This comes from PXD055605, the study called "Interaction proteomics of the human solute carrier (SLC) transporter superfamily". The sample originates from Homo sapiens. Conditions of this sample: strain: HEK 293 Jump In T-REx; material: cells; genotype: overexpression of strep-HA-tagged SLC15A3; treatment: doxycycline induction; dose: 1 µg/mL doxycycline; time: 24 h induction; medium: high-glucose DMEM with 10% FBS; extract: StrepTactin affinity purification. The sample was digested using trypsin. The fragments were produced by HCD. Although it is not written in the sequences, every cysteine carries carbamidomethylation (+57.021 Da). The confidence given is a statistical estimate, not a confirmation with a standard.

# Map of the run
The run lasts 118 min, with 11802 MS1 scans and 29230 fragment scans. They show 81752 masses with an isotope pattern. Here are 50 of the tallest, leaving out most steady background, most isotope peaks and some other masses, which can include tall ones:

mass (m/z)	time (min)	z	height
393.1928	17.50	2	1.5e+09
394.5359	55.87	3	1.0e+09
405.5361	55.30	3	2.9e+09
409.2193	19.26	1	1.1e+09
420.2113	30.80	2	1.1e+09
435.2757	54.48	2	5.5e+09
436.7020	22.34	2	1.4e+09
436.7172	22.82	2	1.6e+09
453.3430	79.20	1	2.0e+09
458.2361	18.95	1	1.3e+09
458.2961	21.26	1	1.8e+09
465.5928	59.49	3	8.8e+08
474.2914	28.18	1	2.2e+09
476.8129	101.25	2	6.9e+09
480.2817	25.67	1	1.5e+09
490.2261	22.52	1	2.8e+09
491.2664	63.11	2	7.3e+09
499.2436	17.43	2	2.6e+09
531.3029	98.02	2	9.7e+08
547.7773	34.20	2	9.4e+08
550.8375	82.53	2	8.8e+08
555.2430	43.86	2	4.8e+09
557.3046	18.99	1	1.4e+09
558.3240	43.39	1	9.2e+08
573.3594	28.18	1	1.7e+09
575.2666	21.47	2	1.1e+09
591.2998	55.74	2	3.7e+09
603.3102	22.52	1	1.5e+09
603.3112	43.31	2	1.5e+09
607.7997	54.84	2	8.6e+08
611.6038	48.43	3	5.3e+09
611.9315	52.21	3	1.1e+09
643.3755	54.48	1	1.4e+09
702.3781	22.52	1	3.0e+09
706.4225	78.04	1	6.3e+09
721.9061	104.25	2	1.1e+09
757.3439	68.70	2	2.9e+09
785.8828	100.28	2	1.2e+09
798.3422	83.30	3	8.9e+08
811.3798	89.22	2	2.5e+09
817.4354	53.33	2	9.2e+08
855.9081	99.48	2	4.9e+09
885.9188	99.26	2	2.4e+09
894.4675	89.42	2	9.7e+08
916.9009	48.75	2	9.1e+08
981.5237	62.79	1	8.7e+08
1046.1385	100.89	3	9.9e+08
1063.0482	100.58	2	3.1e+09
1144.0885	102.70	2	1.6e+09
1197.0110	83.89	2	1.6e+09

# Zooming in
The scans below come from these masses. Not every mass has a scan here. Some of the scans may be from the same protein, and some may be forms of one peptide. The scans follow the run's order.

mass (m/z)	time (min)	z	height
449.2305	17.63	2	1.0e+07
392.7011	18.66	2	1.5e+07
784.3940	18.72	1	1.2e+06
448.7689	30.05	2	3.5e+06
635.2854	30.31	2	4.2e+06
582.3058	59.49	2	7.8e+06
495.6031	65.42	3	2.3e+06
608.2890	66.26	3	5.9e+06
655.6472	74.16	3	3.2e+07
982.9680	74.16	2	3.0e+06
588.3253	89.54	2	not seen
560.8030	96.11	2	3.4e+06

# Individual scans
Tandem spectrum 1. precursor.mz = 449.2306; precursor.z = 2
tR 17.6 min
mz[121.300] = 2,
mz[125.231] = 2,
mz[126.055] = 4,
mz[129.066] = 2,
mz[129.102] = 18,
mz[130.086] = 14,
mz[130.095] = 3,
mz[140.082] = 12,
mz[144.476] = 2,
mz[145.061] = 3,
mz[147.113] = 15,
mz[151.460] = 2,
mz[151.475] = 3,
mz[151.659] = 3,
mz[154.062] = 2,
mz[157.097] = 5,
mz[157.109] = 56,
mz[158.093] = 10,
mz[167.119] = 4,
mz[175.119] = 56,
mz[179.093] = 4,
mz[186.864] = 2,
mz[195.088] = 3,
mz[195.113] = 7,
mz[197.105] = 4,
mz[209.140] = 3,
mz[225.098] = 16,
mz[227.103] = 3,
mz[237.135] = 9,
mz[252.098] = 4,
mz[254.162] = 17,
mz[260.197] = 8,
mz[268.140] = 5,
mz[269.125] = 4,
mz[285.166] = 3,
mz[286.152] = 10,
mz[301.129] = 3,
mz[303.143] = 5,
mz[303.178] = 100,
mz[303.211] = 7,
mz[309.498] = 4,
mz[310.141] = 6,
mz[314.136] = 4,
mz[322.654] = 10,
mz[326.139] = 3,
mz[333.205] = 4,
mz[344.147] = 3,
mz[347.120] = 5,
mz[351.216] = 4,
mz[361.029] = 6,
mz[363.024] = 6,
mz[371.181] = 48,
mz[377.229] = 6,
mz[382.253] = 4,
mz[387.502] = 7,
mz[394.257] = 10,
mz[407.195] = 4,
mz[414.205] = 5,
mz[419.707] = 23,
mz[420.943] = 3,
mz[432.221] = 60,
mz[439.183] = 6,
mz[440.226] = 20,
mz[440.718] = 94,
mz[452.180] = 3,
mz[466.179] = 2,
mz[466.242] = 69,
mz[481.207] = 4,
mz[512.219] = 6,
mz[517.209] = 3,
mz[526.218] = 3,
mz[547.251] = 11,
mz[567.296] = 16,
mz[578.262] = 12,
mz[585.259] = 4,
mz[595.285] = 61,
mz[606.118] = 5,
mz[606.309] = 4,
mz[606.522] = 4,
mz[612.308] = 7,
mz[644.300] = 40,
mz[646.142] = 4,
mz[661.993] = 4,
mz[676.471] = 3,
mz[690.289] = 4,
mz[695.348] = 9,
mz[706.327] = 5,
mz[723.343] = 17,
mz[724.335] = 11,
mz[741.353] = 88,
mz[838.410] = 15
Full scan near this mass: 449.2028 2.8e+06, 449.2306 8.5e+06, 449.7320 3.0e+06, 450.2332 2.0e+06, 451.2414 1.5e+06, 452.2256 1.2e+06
Peak labels: y1 +R = 175.119, y2 +Q = 303.178, y3 +E = 432.221, y4 +D = 547.251, y5 +P = 644.300, y5(2+) = 322.654, y6 +P = 741.353, y6(2+) = 371.181, b2 +RP = 254.162, b3 +P = 351.216, b4 +D = 466.242, b5 +E = 595.285, b6 +Q = 723.343, y1-H2O = 157.109, y1-NH3 = 158.093, y2-H2O = 285.166, y2-NH3 = 286.152, b2-NH3 = 237.135, b3-H2O = 333.205, b5-NH3 = 578.262, a6 = 695.348, precursor-H2O(2+) = 440.226, precursor-NH3(2+) = 440.718, int PP-CO = 167.119, int PP = 195.113, int PPD = 310.141, int PPDE = 439.183
Assignment: RPPDEQR
Reliability: 0.99
Protein: Elongin-B (ELOB, Q15370)

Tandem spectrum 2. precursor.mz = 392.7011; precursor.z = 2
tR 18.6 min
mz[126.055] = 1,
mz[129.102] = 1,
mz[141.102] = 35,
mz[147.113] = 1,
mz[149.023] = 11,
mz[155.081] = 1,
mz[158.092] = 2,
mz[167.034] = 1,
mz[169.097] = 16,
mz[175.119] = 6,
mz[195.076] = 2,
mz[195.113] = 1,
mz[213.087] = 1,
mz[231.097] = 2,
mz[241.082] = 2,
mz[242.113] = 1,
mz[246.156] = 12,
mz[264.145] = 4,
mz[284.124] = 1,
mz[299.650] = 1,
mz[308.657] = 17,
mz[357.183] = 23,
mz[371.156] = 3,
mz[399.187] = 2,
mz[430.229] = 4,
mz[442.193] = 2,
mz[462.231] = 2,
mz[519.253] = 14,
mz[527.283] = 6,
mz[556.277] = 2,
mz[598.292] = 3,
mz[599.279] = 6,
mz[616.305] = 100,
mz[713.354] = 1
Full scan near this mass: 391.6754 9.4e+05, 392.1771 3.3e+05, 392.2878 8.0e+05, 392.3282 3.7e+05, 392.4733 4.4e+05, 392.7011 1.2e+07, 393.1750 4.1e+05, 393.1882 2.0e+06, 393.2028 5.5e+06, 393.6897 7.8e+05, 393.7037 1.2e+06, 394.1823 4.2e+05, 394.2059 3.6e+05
Peak labels: y1 +R = 175.119, y2 +A = 246.156, y4 +SE = 462.231, y5 +G = 519.253, y6 +P = 616.305, y6(2+) = 308.657, y7 +P = 713.354, y7(2+) = 357.183, b2 +AP = 169.097, y1-NH3 = 158.092, y6-H2O = 598.292, y6-NH3 = 599.279, y6-H2O(2+) = 299.650, a2 = 141.102, int PG = 155.081, int PP = 195.113, int PGS = 242.113, int PGSE = 371.156, int PGSEA = 442.193
Assignment: APPGSEAR
Reliability: 0.99
Protein: Protein-S-isoprenylcysteine O-methyltransferase (ICMT, O60725)

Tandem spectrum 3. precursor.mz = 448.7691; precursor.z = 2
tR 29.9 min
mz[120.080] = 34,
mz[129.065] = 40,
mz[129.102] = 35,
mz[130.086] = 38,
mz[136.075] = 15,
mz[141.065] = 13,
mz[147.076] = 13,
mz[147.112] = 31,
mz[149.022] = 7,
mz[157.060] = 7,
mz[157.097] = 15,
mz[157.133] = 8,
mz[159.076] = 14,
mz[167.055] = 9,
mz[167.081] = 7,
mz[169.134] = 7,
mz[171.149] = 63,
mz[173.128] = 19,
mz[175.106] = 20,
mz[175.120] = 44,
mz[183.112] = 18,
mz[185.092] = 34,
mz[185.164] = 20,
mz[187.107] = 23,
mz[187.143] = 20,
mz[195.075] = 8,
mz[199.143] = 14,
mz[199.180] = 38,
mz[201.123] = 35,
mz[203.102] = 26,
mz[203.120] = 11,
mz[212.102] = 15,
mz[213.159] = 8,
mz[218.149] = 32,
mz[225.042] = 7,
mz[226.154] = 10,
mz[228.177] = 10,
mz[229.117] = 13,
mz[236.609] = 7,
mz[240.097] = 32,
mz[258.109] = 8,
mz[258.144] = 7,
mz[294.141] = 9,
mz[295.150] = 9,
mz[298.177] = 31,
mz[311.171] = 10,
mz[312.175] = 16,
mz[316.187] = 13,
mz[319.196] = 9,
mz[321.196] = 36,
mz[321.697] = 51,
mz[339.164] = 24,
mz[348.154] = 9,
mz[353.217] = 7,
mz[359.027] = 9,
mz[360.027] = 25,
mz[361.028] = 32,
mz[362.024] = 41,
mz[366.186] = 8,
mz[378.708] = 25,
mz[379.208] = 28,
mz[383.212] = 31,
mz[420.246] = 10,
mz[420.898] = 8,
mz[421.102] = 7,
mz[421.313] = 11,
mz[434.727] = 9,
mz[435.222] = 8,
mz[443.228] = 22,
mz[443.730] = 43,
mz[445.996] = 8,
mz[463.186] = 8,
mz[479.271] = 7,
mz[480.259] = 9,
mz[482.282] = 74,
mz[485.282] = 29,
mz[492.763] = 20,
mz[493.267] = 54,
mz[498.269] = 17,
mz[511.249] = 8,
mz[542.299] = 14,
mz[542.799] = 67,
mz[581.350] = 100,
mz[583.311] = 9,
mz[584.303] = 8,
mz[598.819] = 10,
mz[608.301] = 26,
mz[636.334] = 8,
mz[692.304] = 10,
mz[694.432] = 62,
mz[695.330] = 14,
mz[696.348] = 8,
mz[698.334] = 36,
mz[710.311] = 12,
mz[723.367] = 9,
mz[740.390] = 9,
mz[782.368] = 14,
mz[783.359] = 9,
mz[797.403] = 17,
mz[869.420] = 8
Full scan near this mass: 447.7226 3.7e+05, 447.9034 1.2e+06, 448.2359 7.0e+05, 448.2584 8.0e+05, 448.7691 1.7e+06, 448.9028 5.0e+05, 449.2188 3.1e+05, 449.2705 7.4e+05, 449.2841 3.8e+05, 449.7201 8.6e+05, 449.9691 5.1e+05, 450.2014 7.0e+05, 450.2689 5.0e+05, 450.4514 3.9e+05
Peak labels: y1 +R = 175.120, y2 +H = 312.175, y3 +A = 383.212, y4 +V = 482.282, y5 +V = 581.350, y6 +I = 694.432, b2 +TT = 203.102, b3 +I = 316.187, y2-NH3 = 295.150, y3-NH3 = 366.186, b2-H2O = 185.092, b3-H2O = 298.177, a2 = 175.106
Assignment: TTIVVAHR
Reliability: 0.99
Protein: ATP-binding cassette sub-family B member 6 (ABCB6, Q9NP58) (or a close relative)

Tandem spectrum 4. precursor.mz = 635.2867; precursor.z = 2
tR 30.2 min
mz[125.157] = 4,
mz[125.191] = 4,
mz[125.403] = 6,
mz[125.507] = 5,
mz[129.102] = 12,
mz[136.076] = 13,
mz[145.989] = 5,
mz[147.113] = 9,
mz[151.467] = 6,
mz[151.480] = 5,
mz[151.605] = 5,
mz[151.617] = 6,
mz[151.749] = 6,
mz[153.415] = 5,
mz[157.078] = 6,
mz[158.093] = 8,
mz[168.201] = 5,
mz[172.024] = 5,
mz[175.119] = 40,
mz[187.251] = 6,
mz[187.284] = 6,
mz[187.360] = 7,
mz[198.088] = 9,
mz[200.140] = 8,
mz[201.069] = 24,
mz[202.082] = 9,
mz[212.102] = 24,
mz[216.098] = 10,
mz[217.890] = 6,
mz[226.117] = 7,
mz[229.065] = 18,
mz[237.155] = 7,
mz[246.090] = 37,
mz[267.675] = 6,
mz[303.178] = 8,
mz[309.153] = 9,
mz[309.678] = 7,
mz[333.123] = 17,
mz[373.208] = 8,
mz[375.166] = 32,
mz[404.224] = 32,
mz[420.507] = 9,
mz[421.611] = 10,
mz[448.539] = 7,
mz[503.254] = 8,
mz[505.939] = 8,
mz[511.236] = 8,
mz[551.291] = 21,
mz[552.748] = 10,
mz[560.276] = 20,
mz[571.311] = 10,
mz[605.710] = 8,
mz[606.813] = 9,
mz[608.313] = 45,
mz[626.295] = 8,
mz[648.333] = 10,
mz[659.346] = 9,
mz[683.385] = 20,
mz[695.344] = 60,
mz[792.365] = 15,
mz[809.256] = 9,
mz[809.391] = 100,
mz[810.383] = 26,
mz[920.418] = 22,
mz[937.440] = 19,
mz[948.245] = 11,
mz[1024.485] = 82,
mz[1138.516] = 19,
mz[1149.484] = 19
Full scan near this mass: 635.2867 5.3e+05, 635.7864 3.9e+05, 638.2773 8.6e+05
Peak labels: y1 +R = 175.119, y2 +Q = 303.178, y3 +T = 404.224, y4 +F = 551.291, y5 +G = 608.313, y6 +S = 695.344, y7 +N = 809.391, y8 +Q = 937.440, y9 +S = 1024.485, y10 +N = 1138.516, b2 +MN = 246.090, b3 +S = 333.123, y1-NH3 = 158.093, y7-NH3 = 792.365, y8-NH3 = 920.418, b2-NH3 = 229.065, int SQ-H2O = 198.088, int NS = 202.082, int SQ = 216.098
Assignment: MNSQNSGFTQR
Reliability: 0.99
Protein: Solute carrier family 35 member F5 (SLC35F5, Q8WV83)

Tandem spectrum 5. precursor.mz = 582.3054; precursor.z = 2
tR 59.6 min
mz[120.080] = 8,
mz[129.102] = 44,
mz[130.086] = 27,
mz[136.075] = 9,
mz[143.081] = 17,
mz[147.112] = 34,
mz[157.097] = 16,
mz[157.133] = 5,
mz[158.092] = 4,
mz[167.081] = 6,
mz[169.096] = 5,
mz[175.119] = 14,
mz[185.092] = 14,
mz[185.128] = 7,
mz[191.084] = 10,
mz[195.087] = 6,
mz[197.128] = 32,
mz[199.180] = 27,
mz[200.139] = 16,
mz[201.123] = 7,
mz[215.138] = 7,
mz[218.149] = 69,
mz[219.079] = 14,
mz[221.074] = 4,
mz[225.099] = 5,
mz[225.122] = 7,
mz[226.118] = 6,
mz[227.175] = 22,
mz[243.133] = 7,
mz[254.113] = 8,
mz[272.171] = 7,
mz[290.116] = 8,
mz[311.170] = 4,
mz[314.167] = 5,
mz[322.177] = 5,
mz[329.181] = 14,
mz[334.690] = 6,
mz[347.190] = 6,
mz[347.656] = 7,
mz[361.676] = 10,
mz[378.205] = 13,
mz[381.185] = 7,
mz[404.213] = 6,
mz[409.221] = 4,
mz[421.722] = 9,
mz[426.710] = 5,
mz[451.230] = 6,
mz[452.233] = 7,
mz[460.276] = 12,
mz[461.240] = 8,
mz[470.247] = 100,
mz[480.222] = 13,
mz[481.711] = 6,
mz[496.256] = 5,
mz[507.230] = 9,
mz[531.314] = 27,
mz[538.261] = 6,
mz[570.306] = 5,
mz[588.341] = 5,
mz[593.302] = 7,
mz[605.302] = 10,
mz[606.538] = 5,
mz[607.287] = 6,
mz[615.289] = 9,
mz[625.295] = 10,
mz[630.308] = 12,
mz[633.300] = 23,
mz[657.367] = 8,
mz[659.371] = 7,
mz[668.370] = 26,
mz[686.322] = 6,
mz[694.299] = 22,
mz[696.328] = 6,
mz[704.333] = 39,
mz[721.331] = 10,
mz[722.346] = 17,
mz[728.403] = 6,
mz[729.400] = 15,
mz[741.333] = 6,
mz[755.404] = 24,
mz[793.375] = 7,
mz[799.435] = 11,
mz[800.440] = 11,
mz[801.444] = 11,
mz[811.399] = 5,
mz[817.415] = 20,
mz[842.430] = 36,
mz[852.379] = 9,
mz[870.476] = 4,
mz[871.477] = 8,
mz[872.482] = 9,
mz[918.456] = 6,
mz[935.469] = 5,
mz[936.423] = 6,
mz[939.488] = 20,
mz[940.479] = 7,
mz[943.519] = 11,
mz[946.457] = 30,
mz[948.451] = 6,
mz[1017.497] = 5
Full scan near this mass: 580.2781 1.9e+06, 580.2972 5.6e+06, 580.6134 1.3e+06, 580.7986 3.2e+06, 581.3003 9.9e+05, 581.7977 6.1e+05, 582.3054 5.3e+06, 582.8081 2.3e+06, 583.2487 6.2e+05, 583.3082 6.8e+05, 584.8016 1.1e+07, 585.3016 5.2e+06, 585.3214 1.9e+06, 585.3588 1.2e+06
Peak labels: y1 +K = 147.112, y2 +A = 218.149, y3 +E = 347.190, y4 +L = 460.276, y5 +A = 531.314, y6 +H = 668.370, y6(2+) = 334.690, y7 +S = 755.404, y7(2+) = 378.205, y8 +S = 842.430, y8(2+) = 421.722, y9 +P = 939.488, y9(2+) = 470.247, b2 +[Gln->pyro-Glu]-QL = 225.122, b3 +P = 322.177, b6 +SSH = 633.300, b7 +A = 704.333, b8 +L = 817.415, b9 +E = 946.457, b10 +A = 1017.497, y1-H2O = 129.102, y1-NH3 = 130.086, y2-H2O = 200.139, y2-NH3 = 201.123, y3-H2O = 329.181, y9-H2O(2+) = 461.240, b6-H2O = 615.289, b7-H2O = 686.322, a2 = 197.128, a6 = 605.302, int PS-CO = 157.097, int AL-CO = 157.133, int PS-H2O = 167.081, int PS = 185.092, int AL = 185.128, int LE-CO = 215.138, int SH = 225.099, int LE = 243.133, int SHAL = 409.221, int HALE = 451.230, int PSSHA = 480.222, int PSSHAL = 593.302
Assignment: [Gln->pyro-Glu]-QLPSSHALEAK
Reliability: 0.99
Protein: Solute carrier family 35 member F5 (SLC35F5, Q8WV83)

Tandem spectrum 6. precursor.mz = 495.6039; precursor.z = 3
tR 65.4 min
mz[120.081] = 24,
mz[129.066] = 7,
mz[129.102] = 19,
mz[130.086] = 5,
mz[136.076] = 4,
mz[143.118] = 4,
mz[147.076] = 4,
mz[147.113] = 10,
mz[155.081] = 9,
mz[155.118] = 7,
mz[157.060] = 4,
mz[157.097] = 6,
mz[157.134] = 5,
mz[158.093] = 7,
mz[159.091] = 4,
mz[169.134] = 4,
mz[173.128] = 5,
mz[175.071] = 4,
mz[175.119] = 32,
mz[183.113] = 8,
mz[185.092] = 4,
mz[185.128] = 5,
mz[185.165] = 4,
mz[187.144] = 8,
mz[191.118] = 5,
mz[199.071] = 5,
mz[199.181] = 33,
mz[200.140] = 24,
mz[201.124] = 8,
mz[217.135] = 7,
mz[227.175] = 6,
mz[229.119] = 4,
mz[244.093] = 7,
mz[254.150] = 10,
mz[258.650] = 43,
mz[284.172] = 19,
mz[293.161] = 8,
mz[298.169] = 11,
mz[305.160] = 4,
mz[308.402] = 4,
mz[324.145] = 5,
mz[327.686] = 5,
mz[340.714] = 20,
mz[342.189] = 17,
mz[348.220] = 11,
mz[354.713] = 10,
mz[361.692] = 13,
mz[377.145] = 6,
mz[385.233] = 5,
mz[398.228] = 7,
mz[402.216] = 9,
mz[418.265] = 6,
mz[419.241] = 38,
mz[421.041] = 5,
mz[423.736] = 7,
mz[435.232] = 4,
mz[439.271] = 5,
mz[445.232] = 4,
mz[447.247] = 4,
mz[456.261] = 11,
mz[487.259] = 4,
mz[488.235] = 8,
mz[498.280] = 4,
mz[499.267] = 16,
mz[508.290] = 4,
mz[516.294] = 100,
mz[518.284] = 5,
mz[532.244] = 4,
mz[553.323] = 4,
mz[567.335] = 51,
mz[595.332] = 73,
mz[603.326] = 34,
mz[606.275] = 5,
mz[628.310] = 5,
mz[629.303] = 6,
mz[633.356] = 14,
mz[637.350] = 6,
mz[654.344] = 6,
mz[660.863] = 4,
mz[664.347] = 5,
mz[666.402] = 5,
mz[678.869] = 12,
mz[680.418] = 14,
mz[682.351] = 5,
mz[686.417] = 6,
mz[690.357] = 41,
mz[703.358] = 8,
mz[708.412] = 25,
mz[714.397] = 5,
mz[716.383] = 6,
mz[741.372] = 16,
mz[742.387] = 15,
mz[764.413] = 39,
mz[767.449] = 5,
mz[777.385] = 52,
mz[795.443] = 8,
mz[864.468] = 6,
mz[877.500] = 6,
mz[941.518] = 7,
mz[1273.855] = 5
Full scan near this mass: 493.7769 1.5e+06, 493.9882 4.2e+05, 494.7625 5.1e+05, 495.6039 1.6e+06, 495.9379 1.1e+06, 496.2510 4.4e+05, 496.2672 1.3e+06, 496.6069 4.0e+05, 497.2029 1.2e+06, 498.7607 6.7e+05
Peak labels: y1 +R = 175.119, y3 +PF = 419.241, y4 +P = 516.294, y4(2+) = 258.650, y5 +S = 603.326, y6 +S = 690.357, y7 +S = 777.385, y13(2+) = 678.869, y14(2+) +A = 714.397, b2 +GA = 129.066, b4 +GR = 342.189, b7 +PGV = 595.332, b7(2+) = 298.169, b8 +L = 708.412, b8(2+) = 354.713, b9 +S = 795.443, b9(2+) = 398.228, y2-NH3 = 305.160, y3-NH3 = 402.216, y4-H2O = 498.280, y4-NH3 = 499.267, y5-H2O(2+) = 293.161, b10-H2O = 864.468, a3 = 158.093, a7 = 567.335, a8 = 680.418, a9 = 767.449, int GV-CO = 129.102, int SS-CO = 147.076, int PG = 155.081, int SS-H2O = 157.060, int GV = 157.097, int LS-CO = 173.128, int SS = 175.071, int LS-H2O = 183.113, int SP = 185.092, int LS = 201.124, int PGV = 254.150, immonium F = 120.081
Assignment: GAGRPGVLSSSPPFR
Reliability: 0.99
Protein: Solute carrier family 35 member F5 (SLC35F5, Q8WV83)

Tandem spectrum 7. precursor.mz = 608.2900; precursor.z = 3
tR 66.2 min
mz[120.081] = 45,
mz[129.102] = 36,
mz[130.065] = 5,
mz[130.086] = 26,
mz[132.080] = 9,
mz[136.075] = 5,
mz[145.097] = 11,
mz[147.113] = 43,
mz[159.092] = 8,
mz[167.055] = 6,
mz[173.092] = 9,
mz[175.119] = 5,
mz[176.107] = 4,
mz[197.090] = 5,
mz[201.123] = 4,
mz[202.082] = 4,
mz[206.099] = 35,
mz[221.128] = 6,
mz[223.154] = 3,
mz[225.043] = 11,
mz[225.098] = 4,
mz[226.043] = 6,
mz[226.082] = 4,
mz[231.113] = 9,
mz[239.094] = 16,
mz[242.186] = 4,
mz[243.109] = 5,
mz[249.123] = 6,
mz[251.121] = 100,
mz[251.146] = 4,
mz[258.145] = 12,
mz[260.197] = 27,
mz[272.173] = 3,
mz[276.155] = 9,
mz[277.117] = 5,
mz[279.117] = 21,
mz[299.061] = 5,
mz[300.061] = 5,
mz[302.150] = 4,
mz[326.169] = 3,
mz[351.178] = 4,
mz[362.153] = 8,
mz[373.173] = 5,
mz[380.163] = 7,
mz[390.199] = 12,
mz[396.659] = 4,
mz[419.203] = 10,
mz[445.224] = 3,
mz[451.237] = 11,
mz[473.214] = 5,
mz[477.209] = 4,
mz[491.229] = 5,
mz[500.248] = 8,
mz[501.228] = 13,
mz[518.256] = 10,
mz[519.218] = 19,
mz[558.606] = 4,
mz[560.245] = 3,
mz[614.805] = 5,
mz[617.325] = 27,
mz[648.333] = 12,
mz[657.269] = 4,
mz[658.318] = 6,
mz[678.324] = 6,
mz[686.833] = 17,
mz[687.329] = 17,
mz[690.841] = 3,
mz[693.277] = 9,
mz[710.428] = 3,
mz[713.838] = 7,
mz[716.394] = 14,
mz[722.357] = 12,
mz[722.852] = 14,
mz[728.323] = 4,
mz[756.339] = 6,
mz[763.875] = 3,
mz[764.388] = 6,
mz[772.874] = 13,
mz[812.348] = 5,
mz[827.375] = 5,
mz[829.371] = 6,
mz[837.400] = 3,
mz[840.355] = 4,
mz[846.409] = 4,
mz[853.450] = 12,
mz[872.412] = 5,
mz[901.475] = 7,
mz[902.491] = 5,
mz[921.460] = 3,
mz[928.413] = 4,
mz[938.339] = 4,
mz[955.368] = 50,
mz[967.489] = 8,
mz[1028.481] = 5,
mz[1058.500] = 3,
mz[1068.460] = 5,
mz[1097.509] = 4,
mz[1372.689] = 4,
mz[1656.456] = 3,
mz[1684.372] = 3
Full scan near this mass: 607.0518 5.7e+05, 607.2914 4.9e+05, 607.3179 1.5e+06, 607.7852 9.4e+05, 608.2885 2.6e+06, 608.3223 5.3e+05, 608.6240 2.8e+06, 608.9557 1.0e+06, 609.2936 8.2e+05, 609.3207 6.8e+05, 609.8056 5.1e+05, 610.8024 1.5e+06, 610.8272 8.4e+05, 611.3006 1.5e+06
Peak labels: y1 +K = 147.113, y2 +E = 276.155, y3 +N = 390.199, y4 +Q = 518.256, y5 +V = 617.325, y6 +V = 716.394, y7 +H = 853.450, y8 +N = 967.489, y10(2+) +NF = 614.805, y11(2+) +S = 658.318, y12(2+) +G = 686.833, y13(2+) +A = 722.357, y14(2+) +T = 772.874, y15(2+) +F = 846.409, b2 +MF = 279.117, b3 +T = 380.163, y1-H2O = 129.102, y1-NH3 = 130.086, y2-H2O = 258.145, y3-NH3 = 373.173, y4-H2O = 500.248, y4-NH3 = 501.228, y12-NH3(2+) = 678.324, y13-NH3(2+) = 713.838, y14-H2O(2+) = 763.875, y15-H2O(2+) = 837.400, b3-H2O = 362.153, a2 = 251.121, int TA-CO = 145.097, int TA = 173.092, int SN = 202.082, int FT-CO = 221.128, int FT-H2O = 231.113, int QN = 243.109, int FT = 249.123, int NHV = 351.178, immonium F = 120.081, y12(2+)+i = 687.329, y13(2+)+i = 722.852
Assignment: MFTAGSNFNHVVQNEK
Reliability: 0.99
Protein: Protein-S-isoprenylcysteine O-methyltransferase (ICMT, O60725)

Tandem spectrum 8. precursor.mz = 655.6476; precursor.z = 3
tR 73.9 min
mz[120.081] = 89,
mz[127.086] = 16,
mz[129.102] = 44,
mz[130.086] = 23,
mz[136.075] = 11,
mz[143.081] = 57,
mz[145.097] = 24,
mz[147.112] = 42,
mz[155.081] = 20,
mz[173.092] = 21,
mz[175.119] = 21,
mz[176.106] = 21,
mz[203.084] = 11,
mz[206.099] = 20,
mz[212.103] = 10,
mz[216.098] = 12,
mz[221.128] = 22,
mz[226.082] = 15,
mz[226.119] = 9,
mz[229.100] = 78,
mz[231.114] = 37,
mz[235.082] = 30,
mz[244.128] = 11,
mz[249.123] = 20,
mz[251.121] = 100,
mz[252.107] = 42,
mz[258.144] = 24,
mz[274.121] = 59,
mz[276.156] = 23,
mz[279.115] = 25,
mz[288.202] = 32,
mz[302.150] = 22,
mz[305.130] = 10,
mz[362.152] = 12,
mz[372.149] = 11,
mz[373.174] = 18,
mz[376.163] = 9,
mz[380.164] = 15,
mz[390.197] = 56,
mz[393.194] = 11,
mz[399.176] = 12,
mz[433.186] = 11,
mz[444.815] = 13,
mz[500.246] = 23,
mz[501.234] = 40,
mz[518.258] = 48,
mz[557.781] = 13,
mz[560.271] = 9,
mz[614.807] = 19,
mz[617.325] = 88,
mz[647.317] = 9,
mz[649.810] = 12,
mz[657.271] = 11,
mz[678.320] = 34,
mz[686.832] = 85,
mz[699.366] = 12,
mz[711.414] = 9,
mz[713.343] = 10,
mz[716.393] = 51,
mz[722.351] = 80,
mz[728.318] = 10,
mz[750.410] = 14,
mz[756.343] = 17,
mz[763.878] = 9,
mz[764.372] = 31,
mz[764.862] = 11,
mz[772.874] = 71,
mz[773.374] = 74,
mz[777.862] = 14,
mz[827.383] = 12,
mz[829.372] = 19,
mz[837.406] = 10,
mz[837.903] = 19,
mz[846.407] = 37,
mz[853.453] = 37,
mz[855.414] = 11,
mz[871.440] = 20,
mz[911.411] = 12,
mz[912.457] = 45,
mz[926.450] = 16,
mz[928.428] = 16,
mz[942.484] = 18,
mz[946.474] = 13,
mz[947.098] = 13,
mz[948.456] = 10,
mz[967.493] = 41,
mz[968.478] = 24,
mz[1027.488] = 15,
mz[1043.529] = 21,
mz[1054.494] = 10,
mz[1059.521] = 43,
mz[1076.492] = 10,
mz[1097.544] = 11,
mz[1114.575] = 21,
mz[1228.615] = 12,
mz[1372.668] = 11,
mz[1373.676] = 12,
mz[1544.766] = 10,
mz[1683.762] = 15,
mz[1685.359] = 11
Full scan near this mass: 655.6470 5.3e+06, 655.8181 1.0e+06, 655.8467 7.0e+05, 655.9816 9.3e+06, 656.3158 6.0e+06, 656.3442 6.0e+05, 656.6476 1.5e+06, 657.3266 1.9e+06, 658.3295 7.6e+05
Relative to scan 7, the neutral mass is about 142.07 Da heavier. Recurring here: scan 7's y6, y7, y8, y10(2+), y12(2+), y13(2+), y14(2+) and y15(2+).
Peak labels: y1 +K = 147.112, y2 +E = 276.156, y3 +N = 390.197, y4 +Q = 518.258, y5 +V = 617.325, y6 +V = 716.393, y7 +H = 853.453, y8 +N = 967.493, y9 +F = 1114.575, y9(2+) = 557.781, y10 +N = 1228.615, y10(2+) = 614.807, y12 +GS = 1372.668, y12(2+) = 686.832, y13(2+) +A = 722.351, y14(2+) +T = 772.874, y15(2+) +F = 846.407, b2 +AA = 143.081, b3 +M = 274.121, y1-H2O = 129.102, y1-NH3 = 130.086, y2-H2O = 258.144, y3-NH3 = 373.174, y4-H2O = 500.246, y4-NH3 = 501.234, y4-NH3(2+) = 251.121, y6-NH3 = 699.366, y9-NH3 = 1097.544, y11-NH3(2+) = 649.810, y12-NH3(2+) = 678.320, y13-H2O(2+) = 713.343, y14-H2O(2+) = 763.878, y15-H2O(2+) = 837.406, y15-NH3(2+) = 837.903, int TA-CO = 145.097, int TA-H2O = 155.081, int TA = 173.092, int AM = 203.084, int AGS = 216.098, int FT-CO = 221.128, int FT-H2O = 231.114, int FT = 249.123, int NH = 252.107, int MF = 279.115, int MFT-H2O = 362.152, int QNE = 372.149, int NFN = 376.163, int MFT = 380.164, int FNH = 399.176, immonium F = 120.081, y14(2+)+i = 773.374, y12+i = 1373.676
Assignment: AAMFTAGSNFNHVVQNEK
Reliability: 0.99
Protein: Protein-S-isoprenylcysteine O-methyltransferase (ICMT, O60725)

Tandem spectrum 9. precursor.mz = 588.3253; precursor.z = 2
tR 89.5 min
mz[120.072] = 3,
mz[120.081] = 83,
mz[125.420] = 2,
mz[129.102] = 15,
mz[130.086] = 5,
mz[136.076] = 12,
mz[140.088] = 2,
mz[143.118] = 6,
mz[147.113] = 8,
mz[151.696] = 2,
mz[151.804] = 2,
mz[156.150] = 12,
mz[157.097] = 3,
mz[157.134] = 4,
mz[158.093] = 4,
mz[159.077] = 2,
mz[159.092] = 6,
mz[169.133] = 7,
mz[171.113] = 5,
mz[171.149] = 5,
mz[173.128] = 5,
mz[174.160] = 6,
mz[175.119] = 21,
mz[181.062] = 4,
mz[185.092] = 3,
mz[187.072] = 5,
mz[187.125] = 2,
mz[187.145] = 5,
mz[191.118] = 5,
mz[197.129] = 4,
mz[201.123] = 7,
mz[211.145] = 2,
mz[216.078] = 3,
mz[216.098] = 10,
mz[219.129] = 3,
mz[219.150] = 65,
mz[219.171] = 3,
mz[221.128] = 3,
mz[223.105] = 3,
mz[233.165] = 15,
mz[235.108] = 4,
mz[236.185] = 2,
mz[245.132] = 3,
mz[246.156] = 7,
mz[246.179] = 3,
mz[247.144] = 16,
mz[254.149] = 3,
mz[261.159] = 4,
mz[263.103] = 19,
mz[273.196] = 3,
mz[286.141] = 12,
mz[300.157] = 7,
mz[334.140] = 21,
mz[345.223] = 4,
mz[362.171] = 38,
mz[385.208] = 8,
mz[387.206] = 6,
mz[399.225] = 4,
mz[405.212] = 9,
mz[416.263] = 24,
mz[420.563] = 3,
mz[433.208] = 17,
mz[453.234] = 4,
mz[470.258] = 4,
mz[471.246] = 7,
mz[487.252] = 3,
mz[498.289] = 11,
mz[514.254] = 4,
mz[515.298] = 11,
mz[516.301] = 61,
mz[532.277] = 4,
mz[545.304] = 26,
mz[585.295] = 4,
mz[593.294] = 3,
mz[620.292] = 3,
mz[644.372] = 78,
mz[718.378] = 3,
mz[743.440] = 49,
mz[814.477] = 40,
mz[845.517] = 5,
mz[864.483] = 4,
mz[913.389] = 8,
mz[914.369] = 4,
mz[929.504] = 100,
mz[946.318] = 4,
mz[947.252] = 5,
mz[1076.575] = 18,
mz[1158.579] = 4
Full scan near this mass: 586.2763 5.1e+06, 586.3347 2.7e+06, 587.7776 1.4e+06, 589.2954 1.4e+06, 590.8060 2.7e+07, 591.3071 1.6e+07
Peak labels: y1 +R = 175.119, y2 +A = 246.156, y3 +V = 345.223, y4 +A = 416.263, y5 +E = 545.304, y6 +V = 644.372, y7 +V = 743.440, y8 +A = 814.477, y9 +D = 929.504, y10 +F = 1076.575, b2 +VF = 247.144, b3 +D = 362.171, b4 +A = 433.208, b5 +V = 532.277, y1-NH3 = 158.093, a2 = 219.150, a4 = 405.212, int AV-CO = 143.118, int DA-CO = 159.077, int AV = 171.113, int DA = 187.072, int FD-CO = 235.108, int FD = 263.103, int DAV = 286.141, int VEA = 300.157, int FDA = 334.140, int DAVV = 385.208, int AVVE = 399.225, immonium F = 120.081
Assignment: VFDAVVEAVAR
Reliability: 0.99
Protein: Beta-secretase 2 (BACE2, Q9Y5Z0)

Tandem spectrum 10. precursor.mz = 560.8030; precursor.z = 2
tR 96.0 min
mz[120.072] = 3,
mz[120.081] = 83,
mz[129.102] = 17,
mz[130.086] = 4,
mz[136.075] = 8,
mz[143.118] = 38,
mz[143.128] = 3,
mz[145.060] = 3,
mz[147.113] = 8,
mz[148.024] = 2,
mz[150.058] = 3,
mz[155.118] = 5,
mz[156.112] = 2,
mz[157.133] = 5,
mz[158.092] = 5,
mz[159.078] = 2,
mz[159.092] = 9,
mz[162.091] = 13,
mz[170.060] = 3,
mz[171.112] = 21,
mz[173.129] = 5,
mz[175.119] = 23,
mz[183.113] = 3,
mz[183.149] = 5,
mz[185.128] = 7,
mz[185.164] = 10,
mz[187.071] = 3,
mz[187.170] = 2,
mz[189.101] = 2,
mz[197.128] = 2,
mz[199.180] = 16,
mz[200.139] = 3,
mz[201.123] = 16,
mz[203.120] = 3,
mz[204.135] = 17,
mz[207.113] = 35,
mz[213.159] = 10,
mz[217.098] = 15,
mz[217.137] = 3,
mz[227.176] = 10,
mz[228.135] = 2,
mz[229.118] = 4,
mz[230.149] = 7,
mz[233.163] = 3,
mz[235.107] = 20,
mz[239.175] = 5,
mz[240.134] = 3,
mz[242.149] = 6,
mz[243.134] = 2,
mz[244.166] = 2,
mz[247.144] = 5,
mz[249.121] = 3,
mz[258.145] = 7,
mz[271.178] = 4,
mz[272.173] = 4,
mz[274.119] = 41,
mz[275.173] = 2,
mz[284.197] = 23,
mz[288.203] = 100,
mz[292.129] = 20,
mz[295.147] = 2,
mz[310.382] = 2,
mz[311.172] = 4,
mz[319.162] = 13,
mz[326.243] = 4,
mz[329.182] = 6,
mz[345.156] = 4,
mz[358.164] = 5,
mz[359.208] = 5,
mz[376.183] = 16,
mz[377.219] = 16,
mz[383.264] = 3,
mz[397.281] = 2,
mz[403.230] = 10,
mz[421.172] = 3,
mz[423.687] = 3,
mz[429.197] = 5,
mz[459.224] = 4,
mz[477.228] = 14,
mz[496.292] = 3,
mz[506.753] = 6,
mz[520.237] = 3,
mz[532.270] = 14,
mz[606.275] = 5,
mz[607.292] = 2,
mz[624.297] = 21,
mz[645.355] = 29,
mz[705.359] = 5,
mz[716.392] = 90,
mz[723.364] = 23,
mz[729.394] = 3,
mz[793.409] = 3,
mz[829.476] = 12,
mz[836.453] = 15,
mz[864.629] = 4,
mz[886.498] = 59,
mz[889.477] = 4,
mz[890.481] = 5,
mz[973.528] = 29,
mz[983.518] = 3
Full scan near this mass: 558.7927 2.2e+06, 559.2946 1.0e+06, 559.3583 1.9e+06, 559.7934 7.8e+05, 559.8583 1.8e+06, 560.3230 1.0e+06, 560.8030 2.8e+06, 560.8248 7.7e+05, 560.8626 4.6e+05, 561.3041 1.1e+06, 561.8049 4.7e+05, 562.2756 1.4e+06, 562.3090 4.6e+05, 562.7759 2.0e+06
Peak labels: y1 +R = 175.119, y2 +L = 288.203, y3 +D = 403.230, y4 +E = 532.270, y5 +L = 645.355, y6 +A = 716.392, y7 +I = 829.476, y8 +G = 886.498, y9 +S = 973.528, b2 +FS = 235.107, b3 +G = 292.129, y1-NH3 = 158.092, y2-NH3 = 271.178, b2-H2O = 217.098, b3-H2O = 274.119, a2 = 207.113, int GI-CO = 143.118, int SG = 145.060, int IA-CO = 157.133, int GI = 171.112, int IA = 185.128, int DL-CO = 201.123, int DL = 229.118, int SGI-H2O = 240.134, int GIA = 242.149, int LE = 243.134, int SGI = 258.145, int SGIA = 329.182, int ALED = 429.197, immonium F = 120.081
Assignment: FSGIALEDLR
Reliability: 0.99
Protein: Solute carrier family 35 member F5 (SLC35F5, Q8WV83)

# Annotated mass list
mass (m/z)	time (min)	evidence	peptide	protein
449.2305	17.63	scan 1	RPPDEQR	ELOB
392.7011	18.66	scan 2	APPGSEAR	ICMT
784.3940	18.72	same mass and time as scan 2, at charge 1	APPGSEAR	ICMT
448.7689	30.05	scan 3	TTIVVAHR	ABCB6 (or a close relative)
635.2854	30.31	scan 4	MNSQNSGFTQR	SLC35F5
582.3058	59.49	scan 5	[Gln->pyro-Glu]-QLPSSHALEAK	SLC35F5
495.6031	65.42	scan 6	GAGRPGVLSSSPPFR	SLC35F5
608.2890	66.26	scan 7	MFTAGSNFNHVVQNEK	ICMT
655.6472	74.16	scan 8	AAMFTAGSNFNHVVQNEK	ICMT
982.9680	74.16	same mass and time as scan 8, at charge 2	AAMFTAGSNFNHVVQNEK	ICMT
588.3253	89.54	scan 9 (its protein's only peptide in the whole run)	VFDAVVEAVAR	BACE2 (rests on one peptide)
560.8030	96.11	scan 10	FSGIALEDLR	SLC35F5

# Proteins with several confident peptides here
- Scans 2, 7 and 8: 3 peptides of Protein-S-isoprenylcysteine O-methyltransferase (ICMT, O60725). These scans cover residues 8-15 and 176-193 of its 284 residues.
- Scans 4, 5, 6 and 10: 4 peptides of Solute carrier family 35 member F5 (SLC35F5, Q8WV83). These scans cover residues 9-23, 29-38, 56-66 and 204-214 of its 523 residues.